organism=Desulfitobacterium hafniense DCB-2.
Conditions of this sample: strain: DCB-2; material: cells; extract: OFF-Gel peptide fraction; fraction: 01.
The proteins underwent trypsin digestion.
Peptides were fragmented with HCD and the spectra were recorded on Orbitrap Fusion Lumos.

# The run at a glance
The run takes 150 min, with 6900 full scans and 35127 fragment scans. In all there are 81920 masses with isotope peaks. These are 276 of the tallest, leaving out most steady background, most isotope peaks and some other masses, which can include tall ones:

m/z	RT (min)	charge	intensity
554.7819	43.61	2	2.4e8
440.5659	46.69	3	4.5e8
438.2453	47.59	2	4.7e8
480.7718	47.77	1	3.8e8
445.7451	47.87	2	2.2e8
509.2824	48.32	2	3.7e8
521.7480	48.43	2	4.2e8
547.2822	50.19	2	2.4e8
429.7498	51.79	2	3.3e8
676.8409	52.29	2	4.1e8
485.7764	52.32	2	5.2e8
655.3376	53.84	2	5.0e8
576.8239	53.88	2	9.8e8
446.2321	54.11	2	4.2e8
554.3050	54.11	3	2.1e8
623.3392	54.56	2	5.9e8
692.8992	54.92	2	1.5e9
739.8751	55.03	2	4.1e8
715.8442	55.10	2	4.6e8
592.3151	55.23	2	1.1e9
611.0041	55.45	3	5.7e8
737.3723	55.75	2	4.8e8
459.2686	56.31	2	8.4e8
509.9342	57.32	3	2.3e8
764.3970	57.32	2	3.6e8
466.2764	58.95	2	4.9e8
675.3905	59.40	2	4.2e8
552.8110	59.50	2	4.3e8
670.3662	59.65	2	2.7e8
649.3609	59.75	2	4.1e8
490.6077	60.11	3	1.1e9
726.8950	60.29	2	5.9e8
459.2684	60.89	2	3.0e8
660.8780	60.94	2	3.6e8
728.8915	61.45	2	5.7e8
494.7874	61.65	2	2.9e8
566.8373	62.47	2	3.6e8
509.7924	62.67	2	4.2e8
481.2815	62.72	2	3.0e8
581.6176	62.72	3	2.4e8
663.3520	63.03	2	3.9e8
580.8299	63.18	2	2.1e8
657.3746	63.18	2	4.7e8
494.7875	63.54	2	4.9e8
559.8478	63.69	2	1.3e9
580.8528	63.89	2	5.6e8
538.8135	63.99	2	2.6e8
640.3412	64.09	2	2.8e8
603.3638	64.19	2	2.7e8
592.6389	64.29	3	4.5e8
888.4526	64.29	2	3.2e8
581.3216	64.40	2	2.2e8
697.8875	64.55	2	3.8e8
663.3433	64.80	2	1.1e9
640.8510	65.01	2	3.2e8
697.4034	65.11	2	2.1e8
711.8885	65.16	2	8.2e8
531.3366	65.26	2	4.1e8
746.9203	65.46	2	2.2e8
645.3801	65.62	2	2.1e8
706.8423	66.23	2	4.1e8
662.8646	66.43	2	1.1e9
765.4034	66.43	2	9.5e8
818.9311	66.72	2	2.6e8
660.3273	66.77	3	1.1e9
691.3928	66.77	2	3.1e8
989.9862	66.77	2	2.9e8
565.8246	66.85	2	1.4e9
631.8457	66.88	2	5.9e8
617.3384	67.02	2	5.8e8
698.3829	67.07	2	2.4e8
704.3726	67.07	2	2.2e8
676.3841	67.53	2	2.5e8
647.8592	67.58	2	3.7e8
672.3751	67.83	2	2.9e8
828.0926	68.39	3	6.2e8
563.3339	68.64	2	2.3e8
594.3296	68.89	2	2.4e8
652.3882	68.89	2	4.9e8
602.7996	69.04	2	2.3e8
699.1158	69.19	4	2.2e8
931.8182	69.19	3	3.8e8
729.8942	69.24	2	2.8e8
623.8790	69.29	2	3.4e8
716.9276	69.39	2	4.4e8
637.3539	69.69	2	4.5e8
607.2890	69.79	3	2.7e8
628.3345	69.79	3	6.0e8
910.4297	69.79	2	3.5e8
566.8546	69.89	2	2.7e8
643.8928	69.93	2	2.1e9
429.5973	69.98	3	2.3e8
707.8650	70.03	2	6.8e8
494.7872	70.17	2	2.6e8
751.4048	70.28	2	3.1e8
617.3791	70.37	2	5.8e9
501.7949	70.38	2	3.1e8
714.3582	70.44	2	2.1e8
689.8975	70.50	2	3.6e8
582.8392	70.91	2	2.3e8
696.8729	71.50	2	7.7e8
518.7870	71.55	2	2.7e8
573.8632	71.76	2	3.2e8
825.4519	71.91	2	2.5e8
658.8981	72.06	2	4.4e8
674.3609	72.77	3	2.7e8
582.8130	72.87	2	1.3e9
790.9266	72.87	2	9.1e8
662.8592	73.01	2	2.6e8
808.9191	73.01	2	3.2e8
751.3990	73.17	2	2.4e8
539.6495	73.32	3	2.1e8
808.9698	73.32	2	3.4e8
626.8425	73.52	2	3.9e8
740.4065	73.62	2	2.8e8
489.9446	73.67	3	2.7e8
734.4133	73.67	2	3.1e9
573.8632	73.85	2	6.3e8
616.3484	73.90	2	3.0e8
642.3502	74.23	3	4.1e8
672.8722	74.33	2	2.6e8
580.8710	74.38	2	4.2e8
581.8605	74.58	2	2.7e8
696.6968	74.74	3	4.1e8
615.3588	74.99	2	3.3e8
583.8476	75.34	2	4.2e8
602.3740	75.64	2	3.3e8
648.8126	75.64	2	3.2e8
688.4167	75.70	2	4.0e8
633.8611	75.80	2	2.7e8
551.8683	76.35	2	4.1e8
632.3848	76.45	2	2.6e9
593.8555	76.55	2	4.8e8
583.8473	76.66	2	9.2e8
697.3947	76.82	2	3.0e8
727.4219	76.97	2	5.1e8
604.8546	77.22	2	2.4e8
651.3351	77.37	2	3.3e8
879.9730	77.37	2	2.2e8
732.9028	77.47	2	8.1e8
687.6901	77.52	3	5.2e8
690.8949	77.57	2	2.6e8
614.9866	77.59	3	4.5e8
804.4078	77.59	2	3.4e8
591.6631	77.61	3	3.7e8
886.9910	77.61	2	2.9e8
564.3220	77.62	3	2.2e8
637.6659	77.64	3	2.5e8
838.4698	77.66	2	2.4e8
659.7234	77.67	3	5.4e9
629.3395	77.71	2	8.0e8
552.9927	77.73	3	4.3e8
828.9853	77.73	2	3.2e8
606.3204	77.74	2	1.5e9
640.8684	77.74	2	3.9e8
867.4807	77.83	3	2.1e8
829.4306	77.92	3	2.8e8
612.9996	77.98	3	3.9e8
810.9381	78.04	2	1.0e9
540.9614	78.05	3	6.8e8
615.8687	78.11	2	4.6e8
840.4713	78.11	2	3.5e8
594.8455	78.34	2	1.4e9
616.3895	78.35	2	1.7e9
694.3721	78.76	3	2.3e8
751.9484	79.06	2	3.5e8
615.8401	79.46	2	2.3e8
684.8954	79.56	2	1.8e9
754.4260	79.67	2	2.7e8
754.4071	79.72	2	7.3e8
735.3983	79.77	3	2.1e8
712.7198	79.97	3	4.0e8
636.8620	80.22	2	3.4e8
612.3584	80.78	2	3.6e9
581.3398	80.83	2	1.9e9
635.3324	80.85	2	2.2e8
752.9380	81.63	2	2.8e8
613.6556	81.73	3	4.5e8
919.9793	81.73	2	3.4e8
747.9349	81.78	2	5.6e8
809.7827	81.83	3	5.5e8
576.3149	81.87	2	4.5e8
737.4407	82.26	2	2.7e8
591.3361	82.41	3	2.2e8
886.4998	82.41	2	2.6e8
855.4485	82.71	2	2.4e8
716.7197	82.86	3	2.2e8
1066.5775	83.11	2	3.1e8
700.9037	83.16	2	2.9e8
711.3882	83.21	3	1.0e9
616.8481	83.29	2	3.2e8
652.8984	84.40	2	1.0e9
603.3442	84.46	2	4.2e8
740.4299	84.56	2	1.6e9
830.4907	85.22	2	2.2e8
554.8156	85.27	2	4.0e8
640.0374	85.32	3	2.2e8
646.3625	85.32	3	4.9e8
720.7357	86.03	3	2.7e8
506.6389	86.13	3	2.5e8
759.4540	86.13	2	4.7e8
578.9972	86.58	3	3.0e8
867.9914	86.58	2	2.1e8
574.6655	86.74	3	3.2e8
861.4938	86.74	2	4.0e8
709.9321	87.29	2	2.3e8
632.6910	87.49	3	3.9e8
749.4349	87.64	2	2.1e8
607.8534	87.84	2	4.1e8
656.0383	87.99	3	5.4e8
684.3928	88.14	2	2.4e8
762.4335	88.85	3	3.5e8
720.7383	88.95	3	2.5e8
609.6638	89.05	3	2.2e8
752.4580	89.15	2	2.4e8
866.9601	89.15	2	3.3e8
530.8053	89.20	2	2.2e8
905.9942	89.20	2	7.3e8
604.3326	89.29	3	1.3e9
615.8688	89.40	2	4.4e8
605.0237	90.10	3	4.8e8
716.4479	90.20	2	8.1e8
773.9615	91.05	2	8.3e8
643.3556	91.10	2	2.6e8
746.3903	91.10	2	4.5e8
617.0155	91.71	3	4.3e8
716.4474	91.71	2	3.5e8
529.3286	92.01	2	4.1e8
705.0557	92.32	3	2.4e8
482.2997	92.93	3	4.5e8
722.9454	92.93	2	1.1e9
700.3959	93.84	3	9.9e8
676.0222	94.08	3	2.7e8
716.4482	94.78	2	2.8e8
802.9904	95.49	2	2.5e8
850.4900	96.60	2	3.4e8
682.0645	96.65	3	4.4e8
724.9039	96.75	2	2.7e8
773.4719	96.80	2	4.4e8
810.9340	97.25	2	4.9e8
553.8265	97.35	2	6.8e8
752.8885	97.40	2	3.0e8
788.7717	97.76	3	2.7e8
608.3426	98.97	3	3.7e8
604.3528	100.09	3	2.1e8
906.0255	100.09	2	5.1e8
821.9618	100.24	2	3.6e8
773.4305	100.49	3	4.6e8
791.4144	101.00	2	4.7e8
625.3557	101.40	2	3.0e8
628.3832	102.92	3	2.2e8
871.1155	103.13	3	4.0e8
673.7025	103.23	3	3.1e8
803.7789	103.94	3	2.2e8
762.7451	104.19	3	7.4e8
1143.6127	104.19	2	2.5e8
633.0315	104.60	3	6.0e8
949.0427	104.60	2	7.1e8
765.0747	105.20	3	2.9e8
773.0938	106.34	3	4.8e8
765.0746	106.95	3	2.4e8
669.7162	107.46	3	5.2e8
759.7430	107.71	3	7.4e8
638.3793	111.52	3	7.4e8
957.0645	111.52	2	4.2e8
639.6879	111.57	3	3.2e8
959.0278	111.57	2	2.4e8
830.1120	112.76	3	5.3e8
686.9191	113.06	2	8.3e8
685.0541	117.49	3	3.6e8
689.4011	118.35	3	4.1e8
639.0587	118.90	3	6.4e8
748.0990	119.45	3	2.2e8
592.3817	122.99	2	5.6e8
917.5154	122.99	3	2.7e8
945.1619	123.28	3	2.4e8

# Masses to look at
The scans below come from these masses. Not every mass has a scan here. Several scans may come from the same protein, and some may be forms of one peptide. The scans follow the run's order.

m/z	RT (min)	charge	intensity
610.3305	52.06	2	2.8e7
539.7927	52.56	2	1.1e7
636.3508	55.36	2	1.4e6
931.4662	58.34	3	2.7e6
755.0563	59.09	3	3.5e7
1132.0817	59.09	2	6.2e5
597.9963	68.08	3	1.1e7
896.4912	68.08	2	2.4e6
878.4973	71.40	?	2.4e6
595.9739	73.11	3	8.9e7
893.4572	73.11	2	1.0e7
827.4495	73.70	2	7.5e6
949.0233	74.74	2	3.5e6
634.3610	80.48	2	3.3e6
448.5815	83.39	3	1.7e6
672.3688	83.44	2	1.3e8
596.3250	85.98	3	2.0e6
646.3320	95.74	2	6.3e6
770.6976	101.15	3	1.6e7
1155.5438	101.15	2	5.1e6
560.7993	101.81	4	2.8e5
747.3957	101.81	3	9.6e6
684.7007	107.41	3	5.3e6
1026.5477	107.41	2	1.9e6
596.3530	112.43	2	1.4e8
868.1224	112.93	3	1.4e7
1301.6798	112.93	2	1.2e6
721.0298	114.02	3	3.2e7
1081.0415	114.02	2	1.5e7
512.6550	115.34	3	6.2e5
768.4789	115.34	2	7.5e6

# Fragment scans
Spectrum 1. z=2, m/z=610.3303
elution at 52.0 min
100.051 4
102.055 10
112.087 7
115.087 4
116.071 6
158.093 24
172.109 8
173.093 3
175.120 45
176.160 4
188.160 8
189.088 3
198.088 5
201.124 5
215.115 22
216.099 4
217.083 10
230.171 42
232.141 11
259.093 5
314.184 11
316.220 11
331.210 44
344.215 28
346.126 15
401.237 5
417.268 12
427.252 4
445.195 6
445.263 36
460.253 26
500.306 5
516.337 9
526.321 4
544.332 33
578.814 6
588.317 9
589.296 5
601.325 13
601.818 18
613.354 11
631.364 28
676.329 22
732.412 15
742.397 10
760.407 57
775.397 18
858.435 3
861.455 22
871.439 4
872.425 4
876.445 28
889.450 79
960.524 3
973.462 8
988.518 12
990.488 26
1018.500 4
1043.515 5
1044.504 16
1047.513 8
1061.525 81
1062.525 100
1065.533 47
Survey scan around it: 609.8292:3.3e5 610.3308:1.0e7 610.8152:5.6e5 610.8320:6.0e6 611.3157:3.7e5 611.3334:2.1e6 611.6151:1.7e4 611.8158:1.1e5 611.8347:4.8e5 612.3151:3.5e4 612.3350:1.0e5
Marked peaks:
889.450,b6
760.407,b5
175.120,y1
331.210,y3
230.171,tag ion
445.263,b2
544.332,b3
876.445,y8
631.364,b4
344.215,b1
460.253,y4
158.093,y1-NH3
215.115,y2-NH3
676.329,y6
861.455,a6
601.818,p-NH3++
775.397,y7
732.412,a5
346.126,int SEE
601.325,p-H2O++
988.518,b7
417.268,a2
232.141,y2
316.220,a1
314.184,y3-NH3
613.354,b4-H2O
217.083,int SE
742.397,b5-H2O
102.055,E immonium
516.337,a3
112.087,R-NH3 immonium
445.195,int VSEE
201.124,int TV
589.296,y5
259.093,int EE
871.439,b6-H2O
526.321,b3-H2O
427.252,b2-H2O
872.425,b6-NH3
858.435,y8-H2O
960.524,a7
189.088,int SE-CO
Sequence: [TMT6plex]-NTVSEEVGR (high, 99%)
Protein: Serine--tRNA ligase (serS, B8FXX3)

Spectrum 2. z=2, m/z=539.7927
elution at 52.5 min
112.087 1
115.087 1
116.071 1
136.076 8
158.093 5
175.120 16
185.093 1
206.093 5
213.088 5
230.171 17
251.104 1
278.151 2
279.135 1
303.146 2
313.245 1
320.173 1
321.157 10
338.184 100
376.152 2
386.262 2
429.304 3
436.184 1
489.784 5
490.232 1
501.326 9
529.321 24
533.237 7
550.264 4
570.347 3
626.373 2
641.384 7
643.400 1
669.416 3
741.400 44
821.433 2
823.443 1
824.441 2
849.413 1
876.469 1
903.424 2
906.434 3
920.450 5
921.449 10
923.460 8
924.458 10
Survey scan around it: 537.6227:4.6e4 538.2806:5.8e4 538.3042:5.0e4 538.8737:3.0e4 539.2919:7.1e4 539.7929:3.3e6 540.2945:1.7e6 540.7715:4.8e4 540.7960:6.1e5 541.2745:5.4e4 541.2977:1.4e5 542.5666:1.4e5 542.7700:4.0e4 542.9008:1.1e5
Marked peaks:
338.184,y2
741.400,b5
230.171,tag ion
175.120,y1
321.157,y2-NH3
136.076,Y immonium
158.093,y1-NH3
626.373,b4
436.184,y3-NH3
112.087,R-NH3 immonium
320.173,y2-H2O
Sequence: [TMT6plex]-LEPGDYR (very low, 15%) / [TMT6plex]-LEGPDYR (very low, 15%)
The peaks leave doubt about the order of one residue pair.
Protein: Bacterial Ig-like domain-containing protein (Dhaf_3299, B8G2G7), if the peptide is right

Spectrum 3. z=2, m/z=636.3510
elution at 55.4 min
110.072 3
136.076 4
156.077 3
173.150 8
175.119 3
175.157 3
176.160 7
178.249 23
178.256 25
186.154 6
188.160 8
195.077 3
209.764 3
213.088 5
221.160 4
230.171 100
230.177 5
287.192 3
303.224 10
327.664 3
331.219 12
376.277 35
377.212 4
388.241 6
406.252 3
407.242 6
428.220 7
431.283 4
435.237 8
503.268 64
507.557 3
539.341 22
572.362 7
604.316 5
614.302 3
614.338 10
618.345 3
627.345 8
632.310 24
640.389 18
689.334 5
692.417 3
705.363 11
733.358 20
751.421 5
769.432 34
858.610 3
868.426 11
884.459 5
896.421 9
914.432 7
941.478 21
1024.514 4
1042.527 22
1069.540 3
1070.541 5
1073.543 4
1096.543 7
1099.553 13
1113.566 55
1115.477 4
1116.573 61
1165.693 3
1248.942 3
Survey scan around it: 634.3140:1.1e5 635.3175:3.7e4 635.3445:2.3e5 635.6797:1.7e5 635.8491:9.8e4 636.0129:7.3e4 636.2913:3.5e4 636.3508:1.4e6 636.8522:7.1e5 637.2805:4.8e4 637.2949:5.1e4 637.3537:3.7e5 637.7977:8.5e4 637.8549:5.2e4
Marked peaks:
230.171,tag ion
503.268,b3
376.277,y1
769.432,y4
632.310,b4
539.341,y2
941.478,y6
733.358,b5
640.389,y3
331.219,b1
705.363,a5
868.426,a6
303.224,a1
896.421,b6
627.345,p-H2O++
388.241,b2
604.316,a4
751.421,y4-H2O
884.459,y5
136.076,Y immonium
614.302,b4-H2O
Sequence: [TMT6plex]-TGDETYK[TMT6plex] (high, 99%)
Protein: Cytochrome bd ubiquinol oxidase subunit I (Dhaf_1310, B8G248)

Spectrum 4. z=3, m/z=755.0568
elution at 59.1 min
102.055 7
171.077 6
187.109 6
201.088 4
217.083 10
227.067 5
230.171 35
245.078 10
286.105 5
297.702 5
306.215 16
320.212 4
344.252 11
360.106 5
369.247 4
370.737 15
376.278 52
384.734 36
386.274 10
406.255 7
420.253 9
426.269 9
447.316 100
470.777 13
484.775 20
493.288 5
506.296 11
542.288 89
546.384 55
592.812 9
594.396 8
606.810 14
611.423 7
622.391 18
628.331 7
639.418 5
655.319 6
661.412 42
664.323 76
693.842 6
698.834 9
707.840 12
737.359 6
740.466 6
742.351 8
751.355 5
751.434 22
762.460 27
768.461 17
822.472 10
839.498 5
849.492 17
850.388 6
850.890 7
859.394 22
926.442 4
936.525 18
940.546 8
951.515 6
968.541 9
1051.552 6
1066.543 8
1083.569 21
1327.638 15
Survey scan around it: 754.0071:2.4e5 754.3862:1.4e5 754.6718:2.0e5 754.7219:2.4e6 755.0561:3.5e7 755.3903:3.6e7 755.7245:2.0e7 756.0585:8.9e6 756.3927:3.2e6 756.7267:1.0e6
Marked peaks:
447.316,y2
542.288,b8++
664.323,b10++
546.384,y3
376.278,y1
661.412,y4
384.734,b5++
230.171,tag ion
762.460,y5
751.434,b5-NH3
859.394,b14++
1083.569,b8
484.775,b7++
622.391,b4-NH3
936.525,y7
768.461,b5
849.492,y6
1327.638,b10
606.810,b9++
707.840,b11++
245.078,int ED
822.472,b6-NH3
217.083,int TD
386.274,b1
698.834,b11-H2O++
426.269,b2-NH3
968.541,b7
420.253,b6++
742.351,b12-H2O++
1066.543,b8-NH3
940.546,a7
611.423,a4
850.890,b14-H2O++ isotope
102.055,E immonium
951.515,b7-NH3
1051.552,y8
655.319,b10-H2O++
740.466,a5
850.388,b14-H2O++
639.418,b4
839.498,b6
227.067,int ED-H2O
751.355,b12++
360.106,int DED
201.088,int EA
320.212,b4++
Sequence: [TMT6plex]-RGPVEAEDEDSSTDVAK[TMT6plex] (high, 99%)
Protein: Cytochrome bd ubiquinol oxidase subunit I (Dhaf_1310, B8G248)

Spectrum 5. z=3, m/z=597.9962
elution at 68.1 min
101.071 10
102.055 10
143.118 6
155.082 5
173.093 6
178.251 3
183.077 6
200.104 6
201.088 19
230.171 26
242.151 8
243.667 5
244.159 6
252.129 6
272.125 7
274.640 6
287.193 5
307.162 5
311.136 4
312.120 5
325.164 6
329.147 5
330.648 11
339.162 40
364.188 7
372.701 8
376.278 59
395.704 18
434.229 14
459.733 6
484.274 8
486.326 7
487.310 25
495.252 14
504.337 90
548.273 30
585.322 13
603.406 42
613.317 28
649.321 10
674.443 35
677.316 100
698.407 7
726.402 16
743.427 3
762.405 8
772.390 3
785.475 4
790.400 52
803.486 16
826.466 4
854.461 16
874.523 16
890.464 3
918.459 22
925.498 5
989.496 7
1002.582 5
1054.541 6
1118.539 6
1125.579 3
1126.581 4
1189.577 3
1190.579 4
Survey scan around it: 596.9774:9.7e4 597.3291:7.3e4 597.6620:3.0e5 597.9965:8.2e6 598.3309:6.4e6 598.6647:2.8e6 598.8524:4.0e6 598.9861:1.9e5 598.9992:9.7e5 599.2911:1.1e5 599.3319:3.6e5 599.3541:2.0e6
Marked peaks:
677.316,b4
504.337,y2
376.278,y1
790.400,b5
603.406,y3
674.443,y4
548.273,b3
613.317,b4-CH4SO
230.171,tag ion
487.310,y2-NH3
918.459,b6
201.088,int AE
874.523,y6
854.461,b6-CH4SO
726.402,b5-CH4SO
803.486,y5
434.229,b2
649.321,a4
102.055,E immonium
101.071,Q immonium
762.405,a5
242.151,int LQ
484.274,b3-CH4SO
989.496,b7
486.326,y2-H2O
272.125,int AEA
1054.541,b8-CH4SO
200.104,int QA
244.159,y2-NH3++
183.077,int AE-H2O
173.093,int AE-CO
1118.539,b8
287.193,b1
329.147,int QAE
925.498,b7-CH4SO
1002.582,y7
311.136,int QAE-H2O
1190.579,b9 isotope
1126.581,b9-CH4SO isotope
785.475,y5-H2O
1189.577,b9
1125.579,b9-CH4SO
890.464,a6
772.390,b5-H2O
Sequence: [TMT6plex]-GM[Oxidation]NELQAEAVQK[TMT6plex] (high, 99%)
Protein: Cytochrome bd ubiquinol oxidase subunit I (Dhaf_1310, B8G248)

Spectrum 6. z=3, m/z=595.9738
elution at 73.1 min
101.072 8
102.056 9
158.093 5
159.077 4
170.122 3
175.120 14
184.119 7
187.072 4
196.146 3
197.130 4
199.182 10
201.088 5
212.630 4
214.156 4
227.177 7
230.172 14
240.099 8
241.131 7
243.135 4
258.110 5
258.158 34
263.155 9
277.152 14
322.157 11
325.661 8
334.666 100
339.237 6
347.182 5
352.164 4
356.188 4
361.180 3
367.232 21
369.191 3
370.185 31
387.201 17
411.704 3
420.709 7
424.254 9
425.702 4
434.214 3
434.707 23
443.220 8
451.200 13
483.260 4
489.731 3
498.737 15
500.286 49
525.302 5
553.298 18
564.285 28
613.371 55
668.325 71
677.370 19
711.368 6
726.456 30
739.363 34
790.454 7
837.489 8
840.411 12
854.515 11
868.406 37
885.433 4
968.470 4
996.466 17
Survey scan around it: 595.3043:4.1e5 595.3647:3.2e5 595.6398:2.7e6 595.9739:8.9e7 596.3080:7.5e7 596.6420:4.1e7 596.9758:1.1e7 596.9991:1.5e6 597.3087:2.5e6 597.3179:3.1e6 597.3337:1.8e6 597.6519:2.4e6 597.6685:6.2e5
Marked peaks:
334.666,b4++
668.325,b4
613.371,y5-CH4SO
500.286,y4-CH4SO
868.406,b6
739.363,b5
258.158,y2-CH4SO
370.185,b5++
726.456,y6-CH4SO
564.285,y4
434.707,b6++
367.232,b1
677.370,y5
553.298,b3
387.201,y3-CH4SO
996.466,b7
498.737,b7++
230.172,tag ion
175.120,y1
277.152,b3++
451.200,y3
840.411,a6
854.515,y7-CH4SO
322.157,y2
199.182,int LI-CO
102.056,E immonium
424.254,b2
101.072,Q immonium
240.099,int EQ-H2O
325.661,b4-H2O++
790.454,y6
227.177,int LI
184.119,b1++
711.368,a5
339.237,a1
258.110,int EQ
158.093,y1-NH3
525.302,a3
201.088,int AE
187.072,int GE
968.470,a7
243.135,int LE
159.077,int GE-CO
212.630,b2++
425.702,b6-H2O++
489.731,b7-H2O++
361.180,b5-H2O++
Sequence: [TMT6plex]-HGEDAEQLILEM[Oxidation]R (high, 99%)
Protein: Serine--tRNA ligase (serS, B8FXX3)

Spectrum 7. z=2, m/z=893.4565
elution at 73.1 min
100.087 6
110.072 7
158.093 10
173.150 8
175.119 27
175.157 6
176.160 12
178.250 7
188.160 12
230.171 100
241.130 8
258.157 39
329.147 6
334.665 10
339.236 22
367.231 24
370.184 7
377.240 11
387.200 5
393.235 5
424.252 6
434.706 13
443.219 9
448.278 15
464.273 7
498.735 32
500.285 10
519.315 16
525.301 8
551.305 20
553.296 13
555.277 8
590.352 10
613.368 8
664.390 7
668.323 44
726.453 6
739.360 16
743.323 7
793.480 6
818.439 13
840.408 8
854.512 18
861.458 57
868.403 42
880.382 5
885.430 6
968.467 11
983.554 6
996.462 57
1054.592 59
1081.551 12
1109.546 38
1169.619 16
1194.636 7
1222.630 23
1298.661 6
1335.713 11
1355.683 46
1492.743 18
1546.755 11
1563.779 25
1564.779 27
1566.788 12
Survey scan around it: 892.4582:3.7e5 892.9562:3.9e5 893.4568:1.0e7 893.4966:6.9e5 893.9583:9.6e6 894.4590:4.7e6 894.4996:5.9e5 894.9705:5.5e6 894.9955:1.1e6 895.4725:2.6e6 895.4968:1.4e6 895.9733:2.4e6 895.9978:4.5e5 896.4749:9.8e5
Same neutral mass as scan 6, at another charge and at about the same time. Shared peaks include that scan's b3, b4, b5, b6, b6++, b7, b7++ and y1.
Marked peaks:
230.171,tag ion
1054.592,y9-CH4SO
861.458,p-CH4SO++
996.462,b7
1355.683,y12-CH4SO
668.323,b4
868.403,b6
258.157,y2-CH4SO
1109.546,b8
498.735,b7++
175.119,y1
367.231,b1
1222.630,b9
339.236,a1
854.512,y7-CH4SO
739.360,b5
1169.619,y10-CH4SO
434.706,b6++
553.296,b3
1081.551,a8
968.467,a7
1335.713,b10
158.093,y1-NH3
500.285,y4-CH4SO
840.408,a6
613.368,y5-CH4SO
525.301,a3
555.277,b8++
1194.636,a9
110.072,H immonium
1298.661,y11-CH4SO
329.147,int AEQ
983.554,y8-CH4SO
726.453,y6-CH4SO
424.252,b2
387.200,y3-CH4SO
Sequence: [TMT6plex]-HGEDAEQLILEM[Oxidation]R (high, 99%)
Protein: Serine--tRNA ligase (serS, B8FXX3)

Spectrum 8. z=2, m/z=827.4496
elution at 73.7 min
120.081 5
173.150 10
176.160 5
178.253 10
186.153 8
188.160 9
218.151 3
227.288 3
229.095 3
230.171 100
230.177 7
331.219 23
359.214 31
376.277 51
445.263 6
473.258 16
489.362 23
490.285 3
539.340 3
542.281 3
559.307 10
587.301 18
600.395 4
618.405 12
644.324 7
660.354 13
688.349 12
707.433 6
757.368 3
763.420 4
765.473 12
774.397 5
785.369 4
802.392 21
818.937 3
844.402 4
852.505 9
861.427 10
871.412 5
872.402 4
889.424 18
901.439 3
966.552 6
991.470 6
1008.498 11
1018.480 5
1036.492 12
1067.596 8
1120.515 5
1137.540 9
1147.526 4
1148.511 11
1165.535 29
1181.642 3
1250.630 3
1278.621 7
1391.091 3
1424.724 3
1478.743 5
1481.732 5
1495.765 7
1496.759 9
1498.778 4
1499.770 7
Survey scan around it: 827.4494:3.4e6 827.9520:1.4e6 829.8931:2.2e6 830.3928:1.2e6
Marked peaks:
230.171,tag ion
376.277,y1
359.214,b1
1165.535,b8
489.362,y2
331.219,a1
802.392,b5
889.424,b6
587.301,b3
473.258,b2
660.354,a4
688.349,b4
618.405,y3
1036.492,b7
765.473,y4
1148.511,b8-NH3
1008.498,a7
559.307,a3
861.427,a6
1137.540,a8
852.505,y5
1067.596,y7
1278.621,b9
445.263,a2
966.552,y6
120.081,F immonium
871.412,b6-H2O
774.397,a5
1018.480,b7-H2O
872.402,b6-NH3
1147.526,b8-H2O
600.395,y3-H2O
785.369,b5-NH3
818.937,p-NH3++
1250.630,a9
1181.642,y8
229.095,int NN
Sequence: [TMT6plex]-ENNTNSFEIK[TMT6plex] (high, 99%)
Protein: Cytochrome bd ubiquinol oxidase subunit I (Dhaf_1310, B8G248)

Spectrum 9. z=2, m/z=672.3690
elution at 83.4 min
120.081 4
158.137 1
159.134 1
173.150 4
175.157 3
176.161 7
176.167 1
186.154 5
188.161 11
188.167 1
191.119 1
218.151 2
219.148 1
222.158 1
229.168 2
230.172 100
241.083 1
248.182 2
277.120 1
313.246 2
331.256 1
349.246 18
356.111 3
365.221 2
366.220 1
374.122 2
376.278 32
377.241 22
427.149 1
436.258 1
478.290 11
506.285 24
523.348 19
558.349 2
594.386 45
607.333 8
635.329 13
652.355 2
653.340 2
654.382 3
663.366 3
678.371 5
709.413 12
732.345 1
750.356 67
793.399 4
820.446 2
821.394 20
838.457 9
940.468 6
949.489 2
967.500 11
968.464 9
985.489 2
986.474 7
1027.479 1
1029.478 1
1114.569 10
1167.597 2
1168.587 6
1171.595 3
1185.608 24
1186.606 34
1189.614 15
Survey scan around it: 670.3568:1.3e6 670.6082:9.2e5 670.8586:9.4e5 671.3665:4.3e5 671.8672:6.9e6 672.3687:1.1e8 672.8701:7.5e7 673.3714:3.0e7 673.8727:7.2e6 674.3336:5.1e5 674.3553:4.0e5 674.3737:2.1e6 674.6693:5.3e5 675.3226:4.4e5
Marked peaks:
230.172,tag ion
750.356,b4
594.386,y3
376.278,y1
506.285,b2
377.241,b1
821.394,b5
523.348,y2
349.246,a1
635.329,b3
709.413,y4
478.290,a2
967.500,y6
838.457,y5
968.464,b6
607.333,a3
940.468,a6
120.081,F immonium
793.399,a5
663.366,p-H2O++
356.111,int EED-H2O
949.489,y6-H2O
374.122,int EED
820.446,y5-H2O
732.345,b4-H2O
Sequence: [TMT6plex]-FEEDAFK[TMT6plex] (high, 99%)
Protein: Serine--tRNA ligase (serS, B8FXX3)

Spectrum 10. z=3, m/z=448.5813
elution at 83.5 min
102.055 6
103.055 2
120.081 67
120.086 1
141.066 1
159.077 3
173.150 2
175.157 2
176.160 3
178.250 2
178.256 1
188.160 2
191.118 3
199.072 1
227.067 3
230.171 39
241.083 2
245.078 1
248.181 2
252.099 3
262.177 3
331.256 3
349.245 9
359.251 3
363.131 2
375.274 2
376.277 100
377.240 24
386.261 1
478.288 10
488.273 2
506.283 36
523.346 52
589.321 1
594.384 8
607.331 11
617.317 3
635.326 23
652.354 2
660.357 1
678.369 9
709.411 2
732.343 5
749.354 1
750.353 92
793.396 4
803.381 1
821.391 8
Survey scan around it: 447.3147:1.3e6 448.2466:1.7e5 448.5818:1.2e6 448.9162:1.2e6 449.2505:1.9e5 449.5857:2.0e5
Same neutral mass as scan 9, at another charge and at about the same time. Shared peaks include scan 9's b2, b3, b4, b5, y1, y2, y3 and y4.
Marked peaks:
376.277,y1
750.353,b4
120.081,F immonium
523.346,y2
230.171,tag ion
506.283,b2
377.240,b1
635.326,b3
607.331,a3
478.288,a2
349.245,a1
821.391,b5
594.384,y3
102.055,E immonium
732.343,b4-H2O
793.396,a5
262.177,y2++
617.317,b3-H2O
227.067,int ED-H2O
359.251,y1-NH3
488.273,b2-H2O
709.411,y4
803.381,b5-H2O
245.078,int ED
Sequence: [TMT6plex]-FEEDAFK[TMT6plex] (high, 99%)
Protein: Serine--tRNA ligase (serS, B8FXX3)

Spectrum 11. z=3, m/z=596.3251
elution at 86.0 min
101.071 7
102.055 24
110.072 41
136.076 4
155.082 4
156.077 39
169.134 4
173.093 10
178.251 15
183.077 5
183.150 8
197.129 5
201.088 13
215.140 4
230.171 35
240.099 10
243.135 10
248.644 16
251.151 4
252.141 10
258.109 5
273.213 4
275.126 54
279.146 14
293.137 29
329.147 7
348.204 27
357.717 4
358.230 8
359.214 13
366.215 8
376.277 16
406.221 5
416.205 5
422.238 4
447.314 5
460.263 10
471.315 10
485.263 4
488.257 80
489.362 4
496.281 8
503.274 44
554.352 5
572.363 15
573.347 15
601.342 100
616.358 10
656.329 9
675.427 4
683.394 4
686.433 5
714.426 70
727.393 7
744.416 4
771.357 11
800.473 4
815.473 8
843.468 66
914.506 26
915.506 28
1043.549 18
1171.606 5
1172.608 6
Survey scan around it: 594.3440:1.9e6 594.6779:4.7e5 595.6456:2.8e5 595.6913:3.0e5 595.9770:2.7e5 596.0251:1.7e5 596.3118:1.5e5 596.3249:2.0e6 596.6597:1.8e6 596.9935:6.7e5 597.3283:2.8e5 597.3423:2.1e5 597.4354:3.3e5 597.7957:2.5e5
Marked peaks:
601.342,b3
488.257,b2
714.426,b4
843.468,b5
275.126,y2-H2O
503.274,y4
110.072,H immonium
156.077,y1
230.171,tag ion
293.137,y2
915.506,b6 isotope
348.204,int PIH
914.506,b6
102.055,E immonium
1043.549,b7
573.347,a3
201.088,int EA
359.214,b1
173.093,int EA-CO
460.263,a2
240.099,int EQ-H2O
243.135,int EI
616.358,y5
252.141,y4++
815.473,a5
101.071,Q immonium
727.393,y6-NH3
329.147,int AEQ
1172.608,b8 isotope
686.433,a4
406.221,y3
258.109,int EQ
1171.606,b8
183.077,int EA-H2O
485.263,y4-H2O
215.140,int EI-CO
251.151,int IH
744.416,y6
Sequence: [TMT6plex]-EEILEAEQLPIHH (high, 99%)
Protein: Serine--tRNA ligase (serS, B8FXX3)

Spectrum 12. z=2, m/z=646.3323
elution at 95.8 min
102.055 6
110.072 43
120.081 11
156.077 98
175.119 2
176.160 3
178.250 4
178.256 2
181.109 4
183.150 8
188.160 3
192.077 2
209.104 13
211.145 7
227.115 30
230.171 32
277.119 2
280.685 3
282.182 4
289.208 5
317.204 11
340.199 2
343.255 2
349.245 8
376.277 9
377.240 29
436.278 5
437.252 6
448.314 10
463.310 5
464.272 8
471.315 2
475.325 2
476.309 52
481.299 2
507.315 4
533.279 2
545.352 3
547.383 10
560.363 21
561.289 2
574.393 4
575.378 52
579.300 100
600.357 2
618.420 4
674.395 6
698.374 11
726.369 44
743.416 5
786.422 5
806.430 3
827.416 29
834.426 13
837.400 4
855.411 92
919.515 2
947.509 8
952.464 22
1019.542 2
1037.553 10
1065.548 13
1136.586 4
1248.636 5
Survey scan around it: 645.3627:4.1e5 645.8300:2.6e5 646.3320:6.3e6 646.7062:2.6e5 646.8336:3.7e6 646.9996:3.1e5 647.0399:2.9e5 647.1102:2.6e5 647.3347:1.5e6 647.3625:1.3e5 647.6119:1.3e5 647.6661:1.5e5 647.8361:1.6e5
Marked peaks:
579.300,b3
156.077,y1
855.411,b5
726.369,b4
110.072,H immonium
230.171,tag ion
227.115,y2
827.416,a5
952.464,b6
1065.548,b7
209.104,y2-H2O
317.204,b1
120.081,F immonium
698.374,a4
1037.553,a7
464.272,b2
183.150,int PL-CO
211.145,int PL
102.055,E immonium
437.252,y4
436.278,a2
289.208,a1
837.400,b5-H2O
282.182,int PLA
1136.586,b8
277.119,int FE
561.289,b3-H2O
340.199,y3
Sequence: [TMT6plex]-SFDFEPLAH (high, 99%)
Protein: Serine--tRNA ligase (serS, B8FXX3)

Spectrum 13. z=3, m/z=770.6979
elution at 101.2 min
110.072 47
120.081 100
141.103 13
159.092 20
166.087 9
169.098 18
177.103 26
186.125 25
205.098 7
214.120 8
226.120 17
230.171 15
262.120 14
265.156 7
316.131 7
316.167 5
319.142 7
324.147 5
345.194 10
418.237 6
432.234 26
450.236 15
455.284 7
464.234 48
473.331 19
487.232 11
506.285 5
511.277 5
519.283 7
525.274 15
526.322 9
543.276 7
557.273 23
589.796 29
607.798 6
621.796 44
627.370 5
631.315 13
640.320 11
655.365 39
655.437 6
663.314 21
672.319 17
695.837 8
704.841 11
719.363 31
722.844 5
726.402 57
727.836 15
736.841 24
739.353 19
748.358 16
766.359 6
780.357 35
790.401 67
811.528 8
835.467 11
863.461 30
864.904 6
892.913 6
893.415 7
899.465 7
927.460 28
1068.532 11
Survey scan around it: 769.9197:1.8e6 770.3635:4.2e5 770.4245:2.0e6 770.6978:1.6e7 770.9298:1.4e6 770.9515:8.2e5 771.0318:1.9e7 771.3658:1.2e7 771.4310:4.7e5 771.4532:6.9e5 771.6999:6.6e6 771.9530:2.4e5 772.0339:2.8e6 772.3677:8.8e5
Marked peaks:
120.081,F immonium
790.401,b6
726.402,b6-CH4SO
464.234,b7++
110.072,H immonium
621.796,b9++
655.365,b5-CH4SO
780.357,b12++
719.363,b5
863.461,b7-CH4SO
927.460,b7
177.103,int GF-CO
186.125,int NV-CO
736.841,b11++
557.273,b8++
663.314,b10-H2O++
159.092,W immonium
169.098,int PA
672.319,b10++
226.120,int PAG
727.836,b11-H2O++
230.171,tag ion
262.120,int FN
141.103,int PA-CO
487.232,int PAGFN
526.322,b4-CH4SO
166.087,y1
214.120,int NV
893.415,b15++ isotope
899.465,a7
319.142,int GFN
205.098,int GF
265.156,y2
455.284,b3-CH4SO
519.283,b3
316.131,int WE
892.913,b15++
324.147,int HW
Sequence: [TMT6plex]-M[Oxidation]AAAEAHWETESPAGFNVF (high, 99%)
Protein: Cytochrome bd ubiquinol oxidase subunit I (Dhaf_1310, B8G248)

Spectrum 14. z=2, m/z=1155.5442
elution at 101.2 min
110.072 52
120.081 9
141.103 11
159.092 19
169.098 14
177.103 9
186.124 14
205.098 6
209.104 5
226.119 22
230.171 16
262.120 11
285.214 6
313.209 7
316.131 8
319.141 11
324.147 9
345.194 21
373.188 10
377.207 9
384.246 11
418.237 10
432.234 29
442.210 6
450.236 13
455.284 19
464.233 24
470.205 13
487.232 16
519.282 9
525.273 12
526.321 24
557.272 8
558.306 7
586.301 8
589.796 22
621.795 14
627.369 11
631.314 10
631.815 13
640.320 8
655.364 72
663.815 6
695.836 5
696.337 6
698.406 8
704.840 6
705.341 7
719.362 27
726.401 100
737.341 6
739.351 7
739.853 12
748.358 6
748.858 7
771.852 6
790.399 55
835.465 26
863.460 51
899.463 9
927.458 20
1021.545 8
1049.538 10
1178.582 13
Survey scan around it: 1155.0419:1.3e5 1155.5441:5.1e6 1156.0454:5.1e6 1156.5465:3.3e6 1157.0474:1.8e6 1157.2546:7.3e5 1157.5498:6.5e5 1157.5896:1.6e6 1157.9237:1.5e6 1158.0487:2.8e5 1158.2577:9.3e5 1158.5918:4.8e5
The same neutral mass as scan 13, at another charge and at about the same time. Recurring here: that scan's b3, b5, b6, b7 and b9++.
Marked peaks:
726.401,b6-CH4SO
655.364,b5-CH4SO
790.399,b6
110.072,H immonium
863.460,b7-CH4SO
719.362,b5
526.321,b4-CH4SO
226.119,int PAG
927.458,b7
159.092,W immonium
455.284,b3-CH4SO
230.171,tag ion
487.232,int PAGFN
621.795,b9++
1178.582,b9-CH4SO
384.246,b2-CH4SO
319.141,int GFN
373.188,int PAGF
1049.538,b8-CH4SO
120.081,F immonium
519.282,b3
899.463,a7
377.207,b1
586.301,int PAGFNV
Sequence: [TMT6plex]-M[Oxidation]AAAEAHWETESPAGFNVF (medium, 75%)
Protein: Cytochrome bd ubiquinol oxidase subunit I (Dhaf_1310, B8G248), if the peptide is right

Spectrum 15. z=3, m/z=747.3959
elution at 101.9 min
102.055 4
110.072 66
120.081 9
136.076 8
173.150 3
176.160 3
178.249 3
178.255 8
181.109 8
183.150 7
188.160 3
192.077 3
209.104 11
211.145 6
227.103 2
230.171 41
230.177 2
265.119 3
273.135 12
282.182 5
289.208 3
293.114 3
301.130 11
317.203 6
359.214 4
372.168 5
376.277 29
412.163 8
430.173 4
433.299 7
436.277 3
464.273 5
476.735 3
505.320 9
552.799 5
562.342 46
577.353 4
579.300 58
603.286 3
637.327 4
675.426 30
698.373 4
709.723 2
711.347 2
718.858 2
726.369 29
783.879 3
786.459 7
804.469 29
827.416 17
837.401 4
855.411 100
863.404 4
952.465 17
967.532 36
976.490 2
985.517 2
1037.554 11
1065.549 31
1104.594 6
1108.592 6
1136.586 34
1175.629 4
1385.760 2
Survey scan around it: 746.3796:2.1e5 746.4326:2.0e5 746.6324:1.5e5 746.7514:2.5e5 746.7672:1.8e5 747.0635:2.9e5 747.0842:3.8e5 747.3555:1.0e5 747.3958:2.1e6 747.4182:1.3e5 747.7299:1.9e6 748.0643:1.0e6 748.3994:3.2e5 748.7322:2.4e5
Against scan 12, the neutral mass is about 948.52 Da heavier. Recurring here: scan 12's b1, b2, b3, b4, b5, b6, b7 and b8. Moved by the same mass: that scan's y1 to 1104.594 (y7 here), y2 to 1175.629 (y8 here), y4 to 1385.760 (y10 here).
Marked peaks:
855.411,b5
110.072,H immonium
579.300,b3
562.342,y3
230.171,tag ion
967.532,y6
1136.586,b8
1065.549,b7
675.426,y4
726.369,b4
804.469,y5
376.277,y1
952.465,b6
827.416,a5
273.135,int HY-CO
301.130,int HY
1037.554,a7
209.104,int AH
505.320,y2
120.081,F immonium
181.109,int AH-CO
412.163,int HYE-H2O
136.076,Y immonium
786.459,y5-H2O
183.150,int PL-CO
1108.592,a8
317.203,b1
1104.594,y7
211.145,int PL
464.273,b2
282.182,int PLA
372.168,int AHY
552.799,y7++
637.327,b9++
430.173,int HYE
698.373,a4
102.055,E immonium
1175.629,y8
837.401,b5-H2O
289.208,a1
265.119,int YE-CO
293.114,int YE
436.277,a2
711.347,int PLAHYE
718.858,b10++
227.103,int EP
1385.760,y10
Sequence: [TMT6plex]-SFDFEPLAHYEIGEK[TMT6plex] (high, 99%)
Protein: Serine--tRNA ligase (serS, B8FXX3)

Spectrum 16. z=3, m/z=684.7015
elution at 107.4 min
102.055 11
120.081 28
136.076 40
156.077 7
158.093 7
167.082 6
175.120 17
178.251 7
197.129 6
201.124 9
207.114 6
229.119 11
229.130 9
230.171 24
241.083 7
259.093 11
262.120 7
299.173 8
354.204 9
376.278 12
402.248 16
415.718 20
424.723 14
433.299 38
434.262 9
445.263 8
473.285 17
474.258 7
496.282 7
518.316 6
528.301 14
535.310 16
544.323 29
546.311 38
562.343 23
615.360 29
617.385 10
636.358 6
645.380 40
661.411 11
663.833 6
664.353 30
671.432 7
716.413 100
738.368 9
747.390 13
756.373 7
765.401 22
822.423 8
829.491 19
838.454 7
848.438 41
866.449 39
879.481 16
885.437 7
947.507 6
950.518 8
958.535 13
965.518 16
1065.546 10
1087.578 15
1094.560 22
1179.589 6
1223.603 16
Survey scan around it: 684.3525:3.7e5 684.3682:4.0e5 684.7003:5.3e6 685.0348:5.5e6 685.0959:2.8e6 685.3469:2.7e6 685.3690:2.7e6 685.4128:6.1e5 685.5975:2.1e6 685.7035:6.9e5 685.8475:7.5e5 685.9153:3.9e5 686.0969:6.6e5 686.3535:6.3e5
Marked peaks:
716.413,y8
848.438,b6-H2O
866.449,b6
664.353,b4
615.360,y7
544.323,y6
120.081,F immonium
230.171,tag ion
765.401,b5
1094.560,b8
829.491,y9
175.120,y1
473.285,y5
965.518,b7
402.248,y4
1223.603,b9
535.310,b3
1087.578,y11
958.535,y10
747.390,b5-H2O
229.119,int VE
259.093,int EE
102.055,E immonium
434.262,b2
229.130,y2-NH3
201.124,int TV
299.173,int AAGV
838.454,a6
158.093,y1-NH3
241.083,int EE-H2O
947.507,b7-H2O
636.358,a4
Sequence: [TMT6plex]-GFTETTVEEITAAAGVAR (high, 99%)
Protein: Transcriptional regulator, TetR family (Dhaf_4242, B8FUH9)

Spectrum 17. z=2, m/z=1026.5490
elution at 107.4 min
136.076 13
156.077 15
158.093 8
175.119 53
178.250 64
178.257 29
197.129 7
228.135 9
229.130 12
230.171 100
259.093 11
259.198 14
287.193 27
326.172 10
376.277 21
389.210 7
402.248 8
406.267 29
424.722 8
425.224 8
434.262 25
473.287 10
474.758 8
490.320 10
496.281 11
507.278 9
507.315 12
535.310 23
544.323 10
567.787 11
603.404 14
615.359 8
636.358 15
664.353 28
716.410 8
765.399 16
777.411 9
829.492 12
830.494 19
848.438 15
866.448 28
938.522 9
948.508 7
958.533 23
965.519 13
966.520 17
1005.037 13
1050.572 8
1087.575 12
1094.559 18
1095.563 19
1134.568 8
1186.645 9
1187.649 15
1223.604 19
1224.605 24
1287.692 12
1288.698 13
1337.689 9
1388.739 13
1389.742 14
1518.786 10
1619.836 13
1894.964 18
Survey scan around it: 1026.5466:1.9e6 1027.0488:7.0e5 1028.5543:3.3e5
Same neutral mass as scan 16, in a different charge state and at about the same time. Shared peaks include that scan's y4, y5, y6, y7, y8, y9, y10 and y11.
Marked peaks:
230.171,tag ion
175.119,y1
406.267,a2
866.448,b6
664.353,b4
287.193,b1
434.262,b2
1224.605,b9 isotope
958.533,y10
535.310,b3
1095.563,b8 isotope
1223.604,b9
1094.559,b8
765.399,b5
848.438,b6-H2O
636.358,a4
1389.742,y14 isotope
259.198,a1
1388.739,y14
965.519,b7
1288.698,y13 isotope
507.315,a3
229.130,y2-NH3
1087.575,y11
829.492,y9
1287.692,y13
259.093,int EE
473.287,y5
544.323,y6
1186.645,y12
228.135,int AGV
402.248,y4
158.093,y1-NH3
615.359,y7
716.410,y8
Sequence: [TMT6plex]-GFTETTVEEITAAAGVAR (high, 99%)
Protein: Transcriptional regulator, TetR family (Dhaf_4242, B8FUH9)

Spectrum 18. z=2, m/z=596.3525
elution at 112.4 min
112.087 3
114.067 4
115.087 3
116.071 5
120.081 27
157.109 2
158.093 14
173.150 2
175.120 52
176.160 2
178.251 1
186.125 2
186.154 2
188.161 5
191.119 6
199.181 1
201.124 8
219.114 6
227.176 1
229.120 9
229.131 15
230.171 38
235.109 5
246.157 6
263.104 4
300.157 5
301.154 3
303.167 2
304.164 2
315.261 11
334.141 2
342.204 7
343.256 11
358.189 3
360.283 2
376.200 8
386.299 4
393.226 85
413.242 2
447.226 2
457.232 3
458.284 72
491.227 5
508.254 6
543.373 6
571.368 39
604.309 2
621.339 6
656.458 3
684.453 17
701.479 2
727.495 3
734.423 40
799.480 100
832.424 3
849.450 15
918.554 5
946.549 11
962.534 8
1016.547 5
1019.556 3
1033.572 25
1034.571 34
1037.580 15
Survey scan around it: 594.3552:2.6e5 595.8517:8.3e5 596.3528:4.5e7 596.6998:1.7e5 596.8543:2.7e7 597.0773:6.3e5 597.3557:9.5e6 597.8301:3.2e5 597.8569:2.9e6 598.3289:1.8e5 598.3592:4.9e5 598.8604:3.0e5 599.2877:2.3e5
Marked peaks:
799.480,b5
393.226,y3
458.284,b2
175.120,y1
734.423,y6
571.368,b3
230.171,tag ion
120.081,F immonium
684.453,b4
849.450,y7
229.131,y2-NH3
158.093,y1-NH3
343.256,b1
315.261,a1
946.549,b6
229.120,int DI
376.200,y3-NH3
201.124,int DI-CO
342.204,int DIL
191.119,int FA-CO
246.157,y2
508.254,y4
543.373,a3
621.339,y5
219.114,int FA
491.227,y4-NH3
235.109,int DF-CO
918.554,a6
263.104,int DF
457.232,int DILD
832.424,y7-NH3
656.458,a4
112.087,R-NH3 immonium
334.141,int DFA
604.309,y5-NH3
447.226,int LDFA
157.109,y1-H2O
227.176,int IL
199.181,int IL-CO
Sequence: [TMT6plex]-LDILDFAR (high, 99%)
Protein: Serine--tRNA ligase (serS, B8FXX3)

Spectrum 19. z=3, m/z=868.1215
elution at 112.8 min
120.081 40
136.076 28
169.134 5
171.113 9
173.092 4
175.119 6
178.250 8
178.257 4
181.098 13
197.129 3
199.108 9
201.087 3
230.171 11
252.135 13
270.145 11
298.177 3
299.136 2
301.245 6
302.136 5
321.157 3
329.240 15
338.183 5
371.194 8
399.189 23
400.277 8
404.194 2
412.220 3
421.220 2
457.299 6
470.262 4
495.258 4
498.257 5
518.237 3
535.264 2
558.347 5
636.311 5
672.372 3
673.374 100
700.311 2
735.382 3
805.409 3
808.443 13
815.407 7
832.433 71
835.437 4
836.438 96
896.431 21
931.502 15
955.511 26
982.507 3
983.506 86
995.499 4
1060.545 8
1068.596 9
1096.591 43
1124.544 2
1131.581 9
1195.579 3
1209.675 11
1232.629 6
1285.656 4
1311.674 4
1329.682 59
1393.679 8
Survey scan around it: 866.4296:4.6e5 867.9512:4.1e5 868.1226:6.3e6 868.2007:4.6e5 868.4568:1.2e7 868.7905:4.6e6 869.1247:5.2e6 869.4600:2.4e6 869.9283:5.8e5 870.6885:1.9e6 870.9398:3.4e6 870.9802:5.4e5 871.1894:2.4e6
Marked peaks:
673.374,b5
836.438,b6
983.506,b7
832.433,y7-CH4SO
1329.682,y12-CH4SO
1096.591,b8
120.081,F immonium
136.076,Y immonium
955.511,a7
399.189,int PTAE
896.431,y7
329.240,b1
931.502,y8-CH4SO
181.098,int PT-H2O
252.135,int PTA-H2O
808.443,a6
270.145,int PTA
1209.675,b9
230.171,tag ion
1068.596,a8
171.113,int PT-CO
1131.581,y10-CH4SO
199.108,int PT
400.277,b2
1060.545,y9-CH4SO
1393.679,y12
301.245,a1
457.299,b3
175.119,y1
1232.629,y11-CH4SO
498.257,y8++
169.134,int VP-CO
636.311,y5-CH4SO
338.183,y2
558.347,b4
302.136,int TAE
173.092,int TA
995.499,y8
197.129,int VP
321.157,y2-NH3
735.382,y6-CH4SO
298.177,int PVT
201.087,int AE
1195.579,y10
412.220,int PVTN
700.311,y5
535.264,y4-CH4SO
1124.544,y9
421.220,y3-CH4SO
Sequence: [TMT6plex]-VAGTDYFLIPTAEVPVTNM[Oxidation]YR (high, 99%)
Protein: Serine--tRNA ligase (serS, B8FXX3)

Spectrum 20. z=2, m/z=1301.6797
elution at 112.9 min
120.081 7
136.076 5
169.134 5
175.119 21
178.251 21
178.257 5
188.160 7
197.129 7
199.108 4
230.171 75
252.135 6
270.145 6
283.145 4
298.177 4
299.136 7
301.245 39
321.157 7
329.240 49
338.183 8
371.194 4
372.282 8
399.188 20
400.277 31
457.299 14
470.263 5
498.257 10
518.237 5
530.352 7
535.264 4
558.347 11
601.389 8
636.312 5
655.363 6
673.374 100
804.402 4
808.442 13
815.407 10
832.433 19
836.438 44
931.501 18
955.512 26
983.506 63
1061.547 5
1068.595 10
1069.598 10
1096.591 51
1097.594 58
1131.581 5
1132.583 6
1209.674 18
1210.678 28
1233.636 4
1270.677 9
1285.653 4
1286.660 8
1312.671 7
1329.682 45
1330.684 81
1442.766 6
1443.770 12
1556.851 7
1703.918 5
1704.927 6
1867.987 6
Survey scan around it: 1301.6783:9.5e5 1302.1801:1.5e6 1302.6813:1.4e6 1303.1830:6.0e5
The same neutral mass as scan 19, in a different charge state and at about the same time. The peaks in common include scan 19's b4, b5, b6, b7, b8, b9, y1 and y2.
Marked peaks:
673.374,b5
230.171,tag ion
983.506,b7
1097.594,b8 isotope
1096.591,b8
329.240,b1
1329.682,y12-CH4SO
836.438,b6
301.245,a1
400.277,b2
955.512,a7
175.119,y1
399.188,int PTAE
832.433,y7-CH4SO
1209.674,b9
931.501,y8-CH4SO
457.299,b3
808.442,a6
558.347,b4
498.257,int PTAEV
1069.598,a8 isotope
1068.595,a8
338.183,y2
372.282,a2
530.352,a4
321.157,y2-NH3
197.129,int VP
120.081,F immonium
252.135,int PTA-H2O
270.145,int PTA
1442.766,y13-CH4SO
1132.583,y10-CH4SO isotope
655.363,b5-H2O
1131.581,y10-CH4SO
136.076,Y immonium
169.134,int VP-CO
636.312,y5-CH4SO
199.108,int PT
535.264,y4-CH4SO
298.177,int PVT
Sequence: [TMT6plex]-VAGTDYFLIPTAEVPVTNM[Oxidation]YR (high, 99%)
Protein: Serine--tRNA ligase (serS, B8FXX3)

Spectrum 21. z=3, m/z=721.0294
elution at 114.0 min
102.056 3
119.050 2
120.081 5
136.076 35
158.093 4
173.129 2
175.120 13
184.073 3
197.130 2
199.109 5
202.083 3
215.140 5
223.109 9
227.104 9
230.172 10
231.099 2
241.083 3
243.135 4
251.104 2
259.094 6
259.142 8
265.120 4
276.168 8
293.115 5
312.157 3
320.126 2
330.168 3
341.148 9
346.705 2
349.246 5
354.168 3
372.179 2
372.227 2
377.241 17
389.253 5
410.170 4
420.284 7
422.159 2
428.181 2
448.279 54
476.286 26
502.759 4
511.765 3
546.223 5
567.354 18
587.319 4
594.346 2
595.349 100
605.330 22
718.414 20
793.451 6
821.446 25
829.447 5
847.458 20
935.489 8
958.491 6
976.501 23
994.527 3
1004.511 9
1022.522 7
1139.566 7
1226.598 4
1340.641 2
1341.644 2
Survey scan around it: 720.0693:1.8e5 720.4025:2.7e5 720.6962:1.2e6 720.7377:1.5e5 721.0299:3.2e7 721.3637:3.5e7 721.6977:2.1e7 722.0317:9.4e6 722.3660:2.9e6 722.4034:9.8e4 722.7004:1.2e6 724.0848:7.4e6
Marked peaks:
595.349,b3
448.279,b2
136.076,Y immonium
476.286,y4
821.446,b5
976.501,y8
605.330,y5
847.458,y7
718.414,y6
567.354,a3
377.241,b1
175.120,y1
230.172,tag ion
227.104,int PE
1004.511,b7-H2O
223.109,int SY-CO
341.148,int PEN
259.142,y2-NH3
935.489,b6
276.168,y2
420.284,a2
1139.566,y9
1022.522,b7
793.451,a5
958.491,y8-H2O
259.094,int EE
293.115,int YE
199.109,int PE-CO
120.081,F immonium
349.246,a1
829.447,y7-H2O
389.253,y3
215.140,int LT
243.135,int EL
265.120,int YE-CO
587.319,y5-H2O
1226.598,y10
158.093,y1-NH3
184.073,int NS-H2O
202.083,int NS
241.083,int EE-H2O
312.157,int LES-H2O
994.527,a7
354.168,int EEL-H2O
330.168,int LES
102.056,E immonium
197.130,int LT-H2O
422.159,int YEE
251.104,int SY
372.227,y3-NH3
372.179,int EEL
231.099,int EE-CO
1341.644,y11 isotope
1340.641,y11
428.181,int PENS
Sequence: [TMT6plex]-FAFPENSYEELESLTR (high, 99%)
Protein: Serine--tRNA ligase (serS, B8FXX3)

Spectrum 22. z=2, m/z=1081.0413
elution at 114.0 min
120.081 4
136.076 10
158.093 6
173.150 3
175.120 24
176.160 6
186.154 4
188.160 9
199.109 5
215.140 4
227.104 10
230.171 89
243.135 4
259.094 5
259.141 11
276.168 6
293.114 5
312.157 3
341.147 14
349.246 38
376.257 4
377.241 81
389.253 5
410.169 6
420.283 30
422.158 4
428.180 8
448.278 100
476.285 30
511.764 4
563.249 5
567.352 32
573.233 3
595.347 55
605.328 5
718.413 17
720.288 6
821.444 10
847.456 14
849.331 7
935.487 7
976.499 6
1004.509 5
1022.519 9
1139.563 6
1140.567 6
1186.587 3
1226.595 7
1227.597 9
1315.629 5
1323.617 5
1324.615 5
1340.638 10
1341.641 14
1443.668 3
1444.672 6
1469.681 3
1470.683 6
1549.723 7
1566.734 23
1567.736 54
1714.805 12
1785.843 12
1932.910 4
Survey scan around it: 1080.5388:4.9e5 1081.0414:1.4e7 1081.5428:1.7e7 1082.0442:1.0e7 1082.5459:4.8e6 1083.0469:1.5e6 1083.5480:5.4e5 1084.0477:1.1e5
Same neutral mass as scan 21, at another charge and at about the same time. The peaks in common include that scan's y4, y5, y6, y7, y8, y9, y10 and y11.
Marked peaks:
448.278,b2
230.171,tag ion
377.241,b1
595.347,b3
349.246,a1
567.352,a3
476.285,y4
420.283,a2
175.120,y1
1566.734,y13
718.413,y6
341.147,int PEN
1341.641,y11 isotope
847.456,y7
259.141,y2-NH3
821.444,b5
136.076,Y immonium
1340.638,y11
227.104,int PE
1022.519,b7
1227.597,y10 isotope
428.180,int PENS
1549.723,y13-NH3
935.487,b6
1226.595,y10
1140.567,y9 isotope
276.168,y2
720.288,int PENSYE
1139.563,y9
158.093,y1-NH3
976.499,y8
1324.615,y11-NH3 isotope
259.094,int EE
605.328,y5
199.109,int PE-CO
389.253,y3
1004.509,b7-H2O
293.114,int YE
1323.617,y11-NH3
243.135,int EL
120.081,F immonium
422.158,int YEE
215.140,int LT
1443.668,b10
1469.681,y12
Sequence: [TMT6plex]-FAFPENSYEELESLTR (high, 99%)
Protein: Serine--tRNA ligase (serS, B8FXX3)

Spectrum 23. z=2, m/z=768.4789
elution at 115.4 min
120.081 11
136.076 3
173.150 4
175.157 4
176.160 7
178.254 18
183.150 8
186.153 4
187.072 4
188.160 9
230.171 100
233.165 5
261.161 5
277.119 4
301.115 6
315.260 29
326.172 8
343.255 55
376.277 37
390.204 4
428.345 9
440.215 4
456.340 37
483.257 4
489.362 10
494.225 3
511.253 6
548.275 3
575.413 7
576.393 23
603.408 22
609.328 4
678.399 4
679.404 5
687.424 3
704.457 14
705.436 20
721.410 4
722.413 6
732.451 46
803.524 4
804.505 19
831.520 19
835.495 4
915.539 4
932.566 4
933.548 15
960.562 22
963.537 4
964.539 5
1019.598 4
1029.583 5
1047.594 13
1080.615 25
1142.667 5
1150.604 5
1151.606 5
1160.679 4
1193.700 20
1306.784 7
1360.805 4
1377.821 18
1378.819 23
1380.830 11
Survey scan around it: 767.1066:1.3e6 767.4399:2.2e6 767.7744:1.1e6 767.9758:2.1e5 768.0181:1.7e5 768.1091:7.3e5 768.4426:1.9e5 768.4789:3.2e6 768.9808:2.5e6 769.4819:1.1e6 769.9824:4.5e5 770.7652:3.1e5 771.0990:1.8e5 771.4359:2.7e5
Marked peaks:
230.171,tag ion
343.255,b1
732.451,b4
376.277,y1
456.340,b2
315.260,a1
1080.615,y7
576.393,y3
603.408,b3
960.562,b6
1193.700,y8
705.436,y4
804.505,y5
831.520,b5
933.548,y6
704.457,a4
1047.594,b7
120.081,F immonium
489.362,y2
428.345,a2
575.413,a3
1029.583,b7-H2O
1142.667,b8-H2O
261.161,int LF
233.165,int LF-CO
803.524,a5
277.119,int FE
1019.598,a7
932.566,a6
1160.679,b8
390.204,int LFE
915.539,y6-H2O
687.424,y4-H2O
Sequence: [TMT6plex]-LLFEVESLK[TMT6plex] (high, 99%)
Protein: Serine--tRNA ligase (serS, B8FXX3)

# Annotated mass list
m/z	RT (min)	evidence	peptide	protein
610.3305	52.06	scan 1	[TMT6plex]-NTVSEEVGR	serS
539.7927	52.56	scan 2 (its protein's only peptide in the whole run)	[TMT6plex]-LEPGDYR (only a guess)	Bacterial Ig-like domain-containing protein (B8G2G7), if the peptide is right (rests on one peptide)
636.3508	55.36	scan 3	[TMT6plex]-TGDETYK[TMT6plex]	Cytochrome bd ubiquinol oxidase subunit I (B8G248)
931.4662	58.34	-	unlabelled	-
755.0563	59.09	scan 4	[TMT6plex]-RGPVEAEDEDSSTDVAK[TMT6plex]	Cytochrome bd ubiquinol oxidase subunit I (B8G248)
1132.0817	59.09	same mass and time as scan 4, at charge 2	[TMT6plex]-RGPVEAEDEDSSTDVAK[TMT6plex]	Cytochrome bd ubiquinol oxidase subunit I (B8G248)
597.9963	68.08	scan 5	[TMT6plex]-GM[Oxidation]NELQAEAVQK[TMT6plex]	Cytochrome bd ubiquinol oxidase subunit I (B8G248)
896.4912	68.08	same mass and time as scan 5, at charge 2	[TMT6plex]-GM[Oxidation]NELQAEAVQK[TMT6plex]	Cytochrome bd ubiquinol oxidase subunit I (B8G248)
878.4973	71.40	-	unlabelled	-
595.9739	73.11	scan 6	[TMT6plex]-HGEDAEQLILEM[Oxidation]R	serS
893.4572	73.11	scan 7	[TMT6plex]-HGEDAEQLILEM[Oxidation]R	serS
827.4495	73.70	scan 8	[TMT6plex]-ENNTNSFEIK[TMT6plex]	Cytochrome bd ubiquinol oxidase subunit I (B8G248)
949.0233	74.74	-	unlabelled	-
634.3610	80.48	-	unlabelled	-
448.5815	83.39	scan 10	[TMT6plex]-FEEDAFK[TMT6plex]	serS
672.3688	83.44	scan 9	[TMT6plex]-FEEDAFK[TMT6plex]	serS
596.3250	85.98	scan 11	[TMT6plex]-EEILEAEQLPIHH	serS
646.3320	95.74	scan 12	[TMT6plex]-SFDFEPLAH	serS
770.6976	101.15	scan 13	[TMT6plex]-M[Oxidation]AAAEAHWETESPAGFNVF	Cytochrome bd ubiquinol oxidase subunit I (B8G248)
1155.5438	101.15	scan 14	[TMT6plex]-M[Oxidation]AAAEAHWETESPAGFNVF (uncertain)	Cytochrome bd ubiquinol oxidase subunit I (B8G248), if the peptide is right
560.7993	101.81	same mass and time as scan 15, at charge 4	[TMT6plex]-SFDFEPLAHYEIGEK[TMT6plex]	serS
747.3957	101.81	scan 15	[TMT6plex]-SFDFEPLAHYEIGEK[TMT6plex]	serS
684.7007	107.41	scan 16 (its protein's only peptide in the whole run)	[TMT6plex]-GFTETTVEEITAAAGVAR	Transcriptional regulator, TetR family (B8FUH9) (rests on one peptide)
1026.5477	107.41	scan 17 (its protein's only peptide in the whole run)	[TMT6plex]-GFTETTVEEITAAAGVAR	Transcriptional regulator, TetR family (B8FUH9) (rests on one peptide)
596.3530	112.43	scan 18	[TMT6plex]-LDILDFAR	serS
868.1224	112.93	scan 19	[TMT6plex]-VAGTDYFLIPTAEVPVTNM[Oxidation]YR	serS
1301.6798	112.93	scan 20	[TMT6plex]-VAGTDYFLIPTAEVPVTNM[Oxidation]YR	serS
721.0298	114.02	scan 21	[TMT6plex]-FAFPENSYEELESLTR	serS
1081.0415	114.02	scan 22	[TMT6plex]-FAFPENSYEELESLTR	serS
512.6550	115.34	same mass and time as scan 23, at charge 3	[TMT6plex]-LLFEVESLK[TMT6plex]	serS
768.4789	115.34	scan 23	[TMT6plex]-LLFEVESLK[TMT6plex]	serS

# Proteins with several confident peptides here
- Scans 1, 6, 7, 9, 10, 11, 12, 15, 18, 19, 20, 21, 22 and 23: 10 peptides of Serine--tRNA ligase (serS, B8FXX3). These scans cover residues 40-48, 52-60, 64-76, 131-153, 212-252 and 287-302 of its 421 residues.
- Scans 3, 4, 5, 8 and 13: 5 peptides of Cytochrome bd ubiquinol oxidase subunit I (Dhaf_1310, B8G248). These scans cover residues 42-48, 250-268, 274-283, 302-313 and 440-456 of its 462 residues. Scan 14 may belong here too.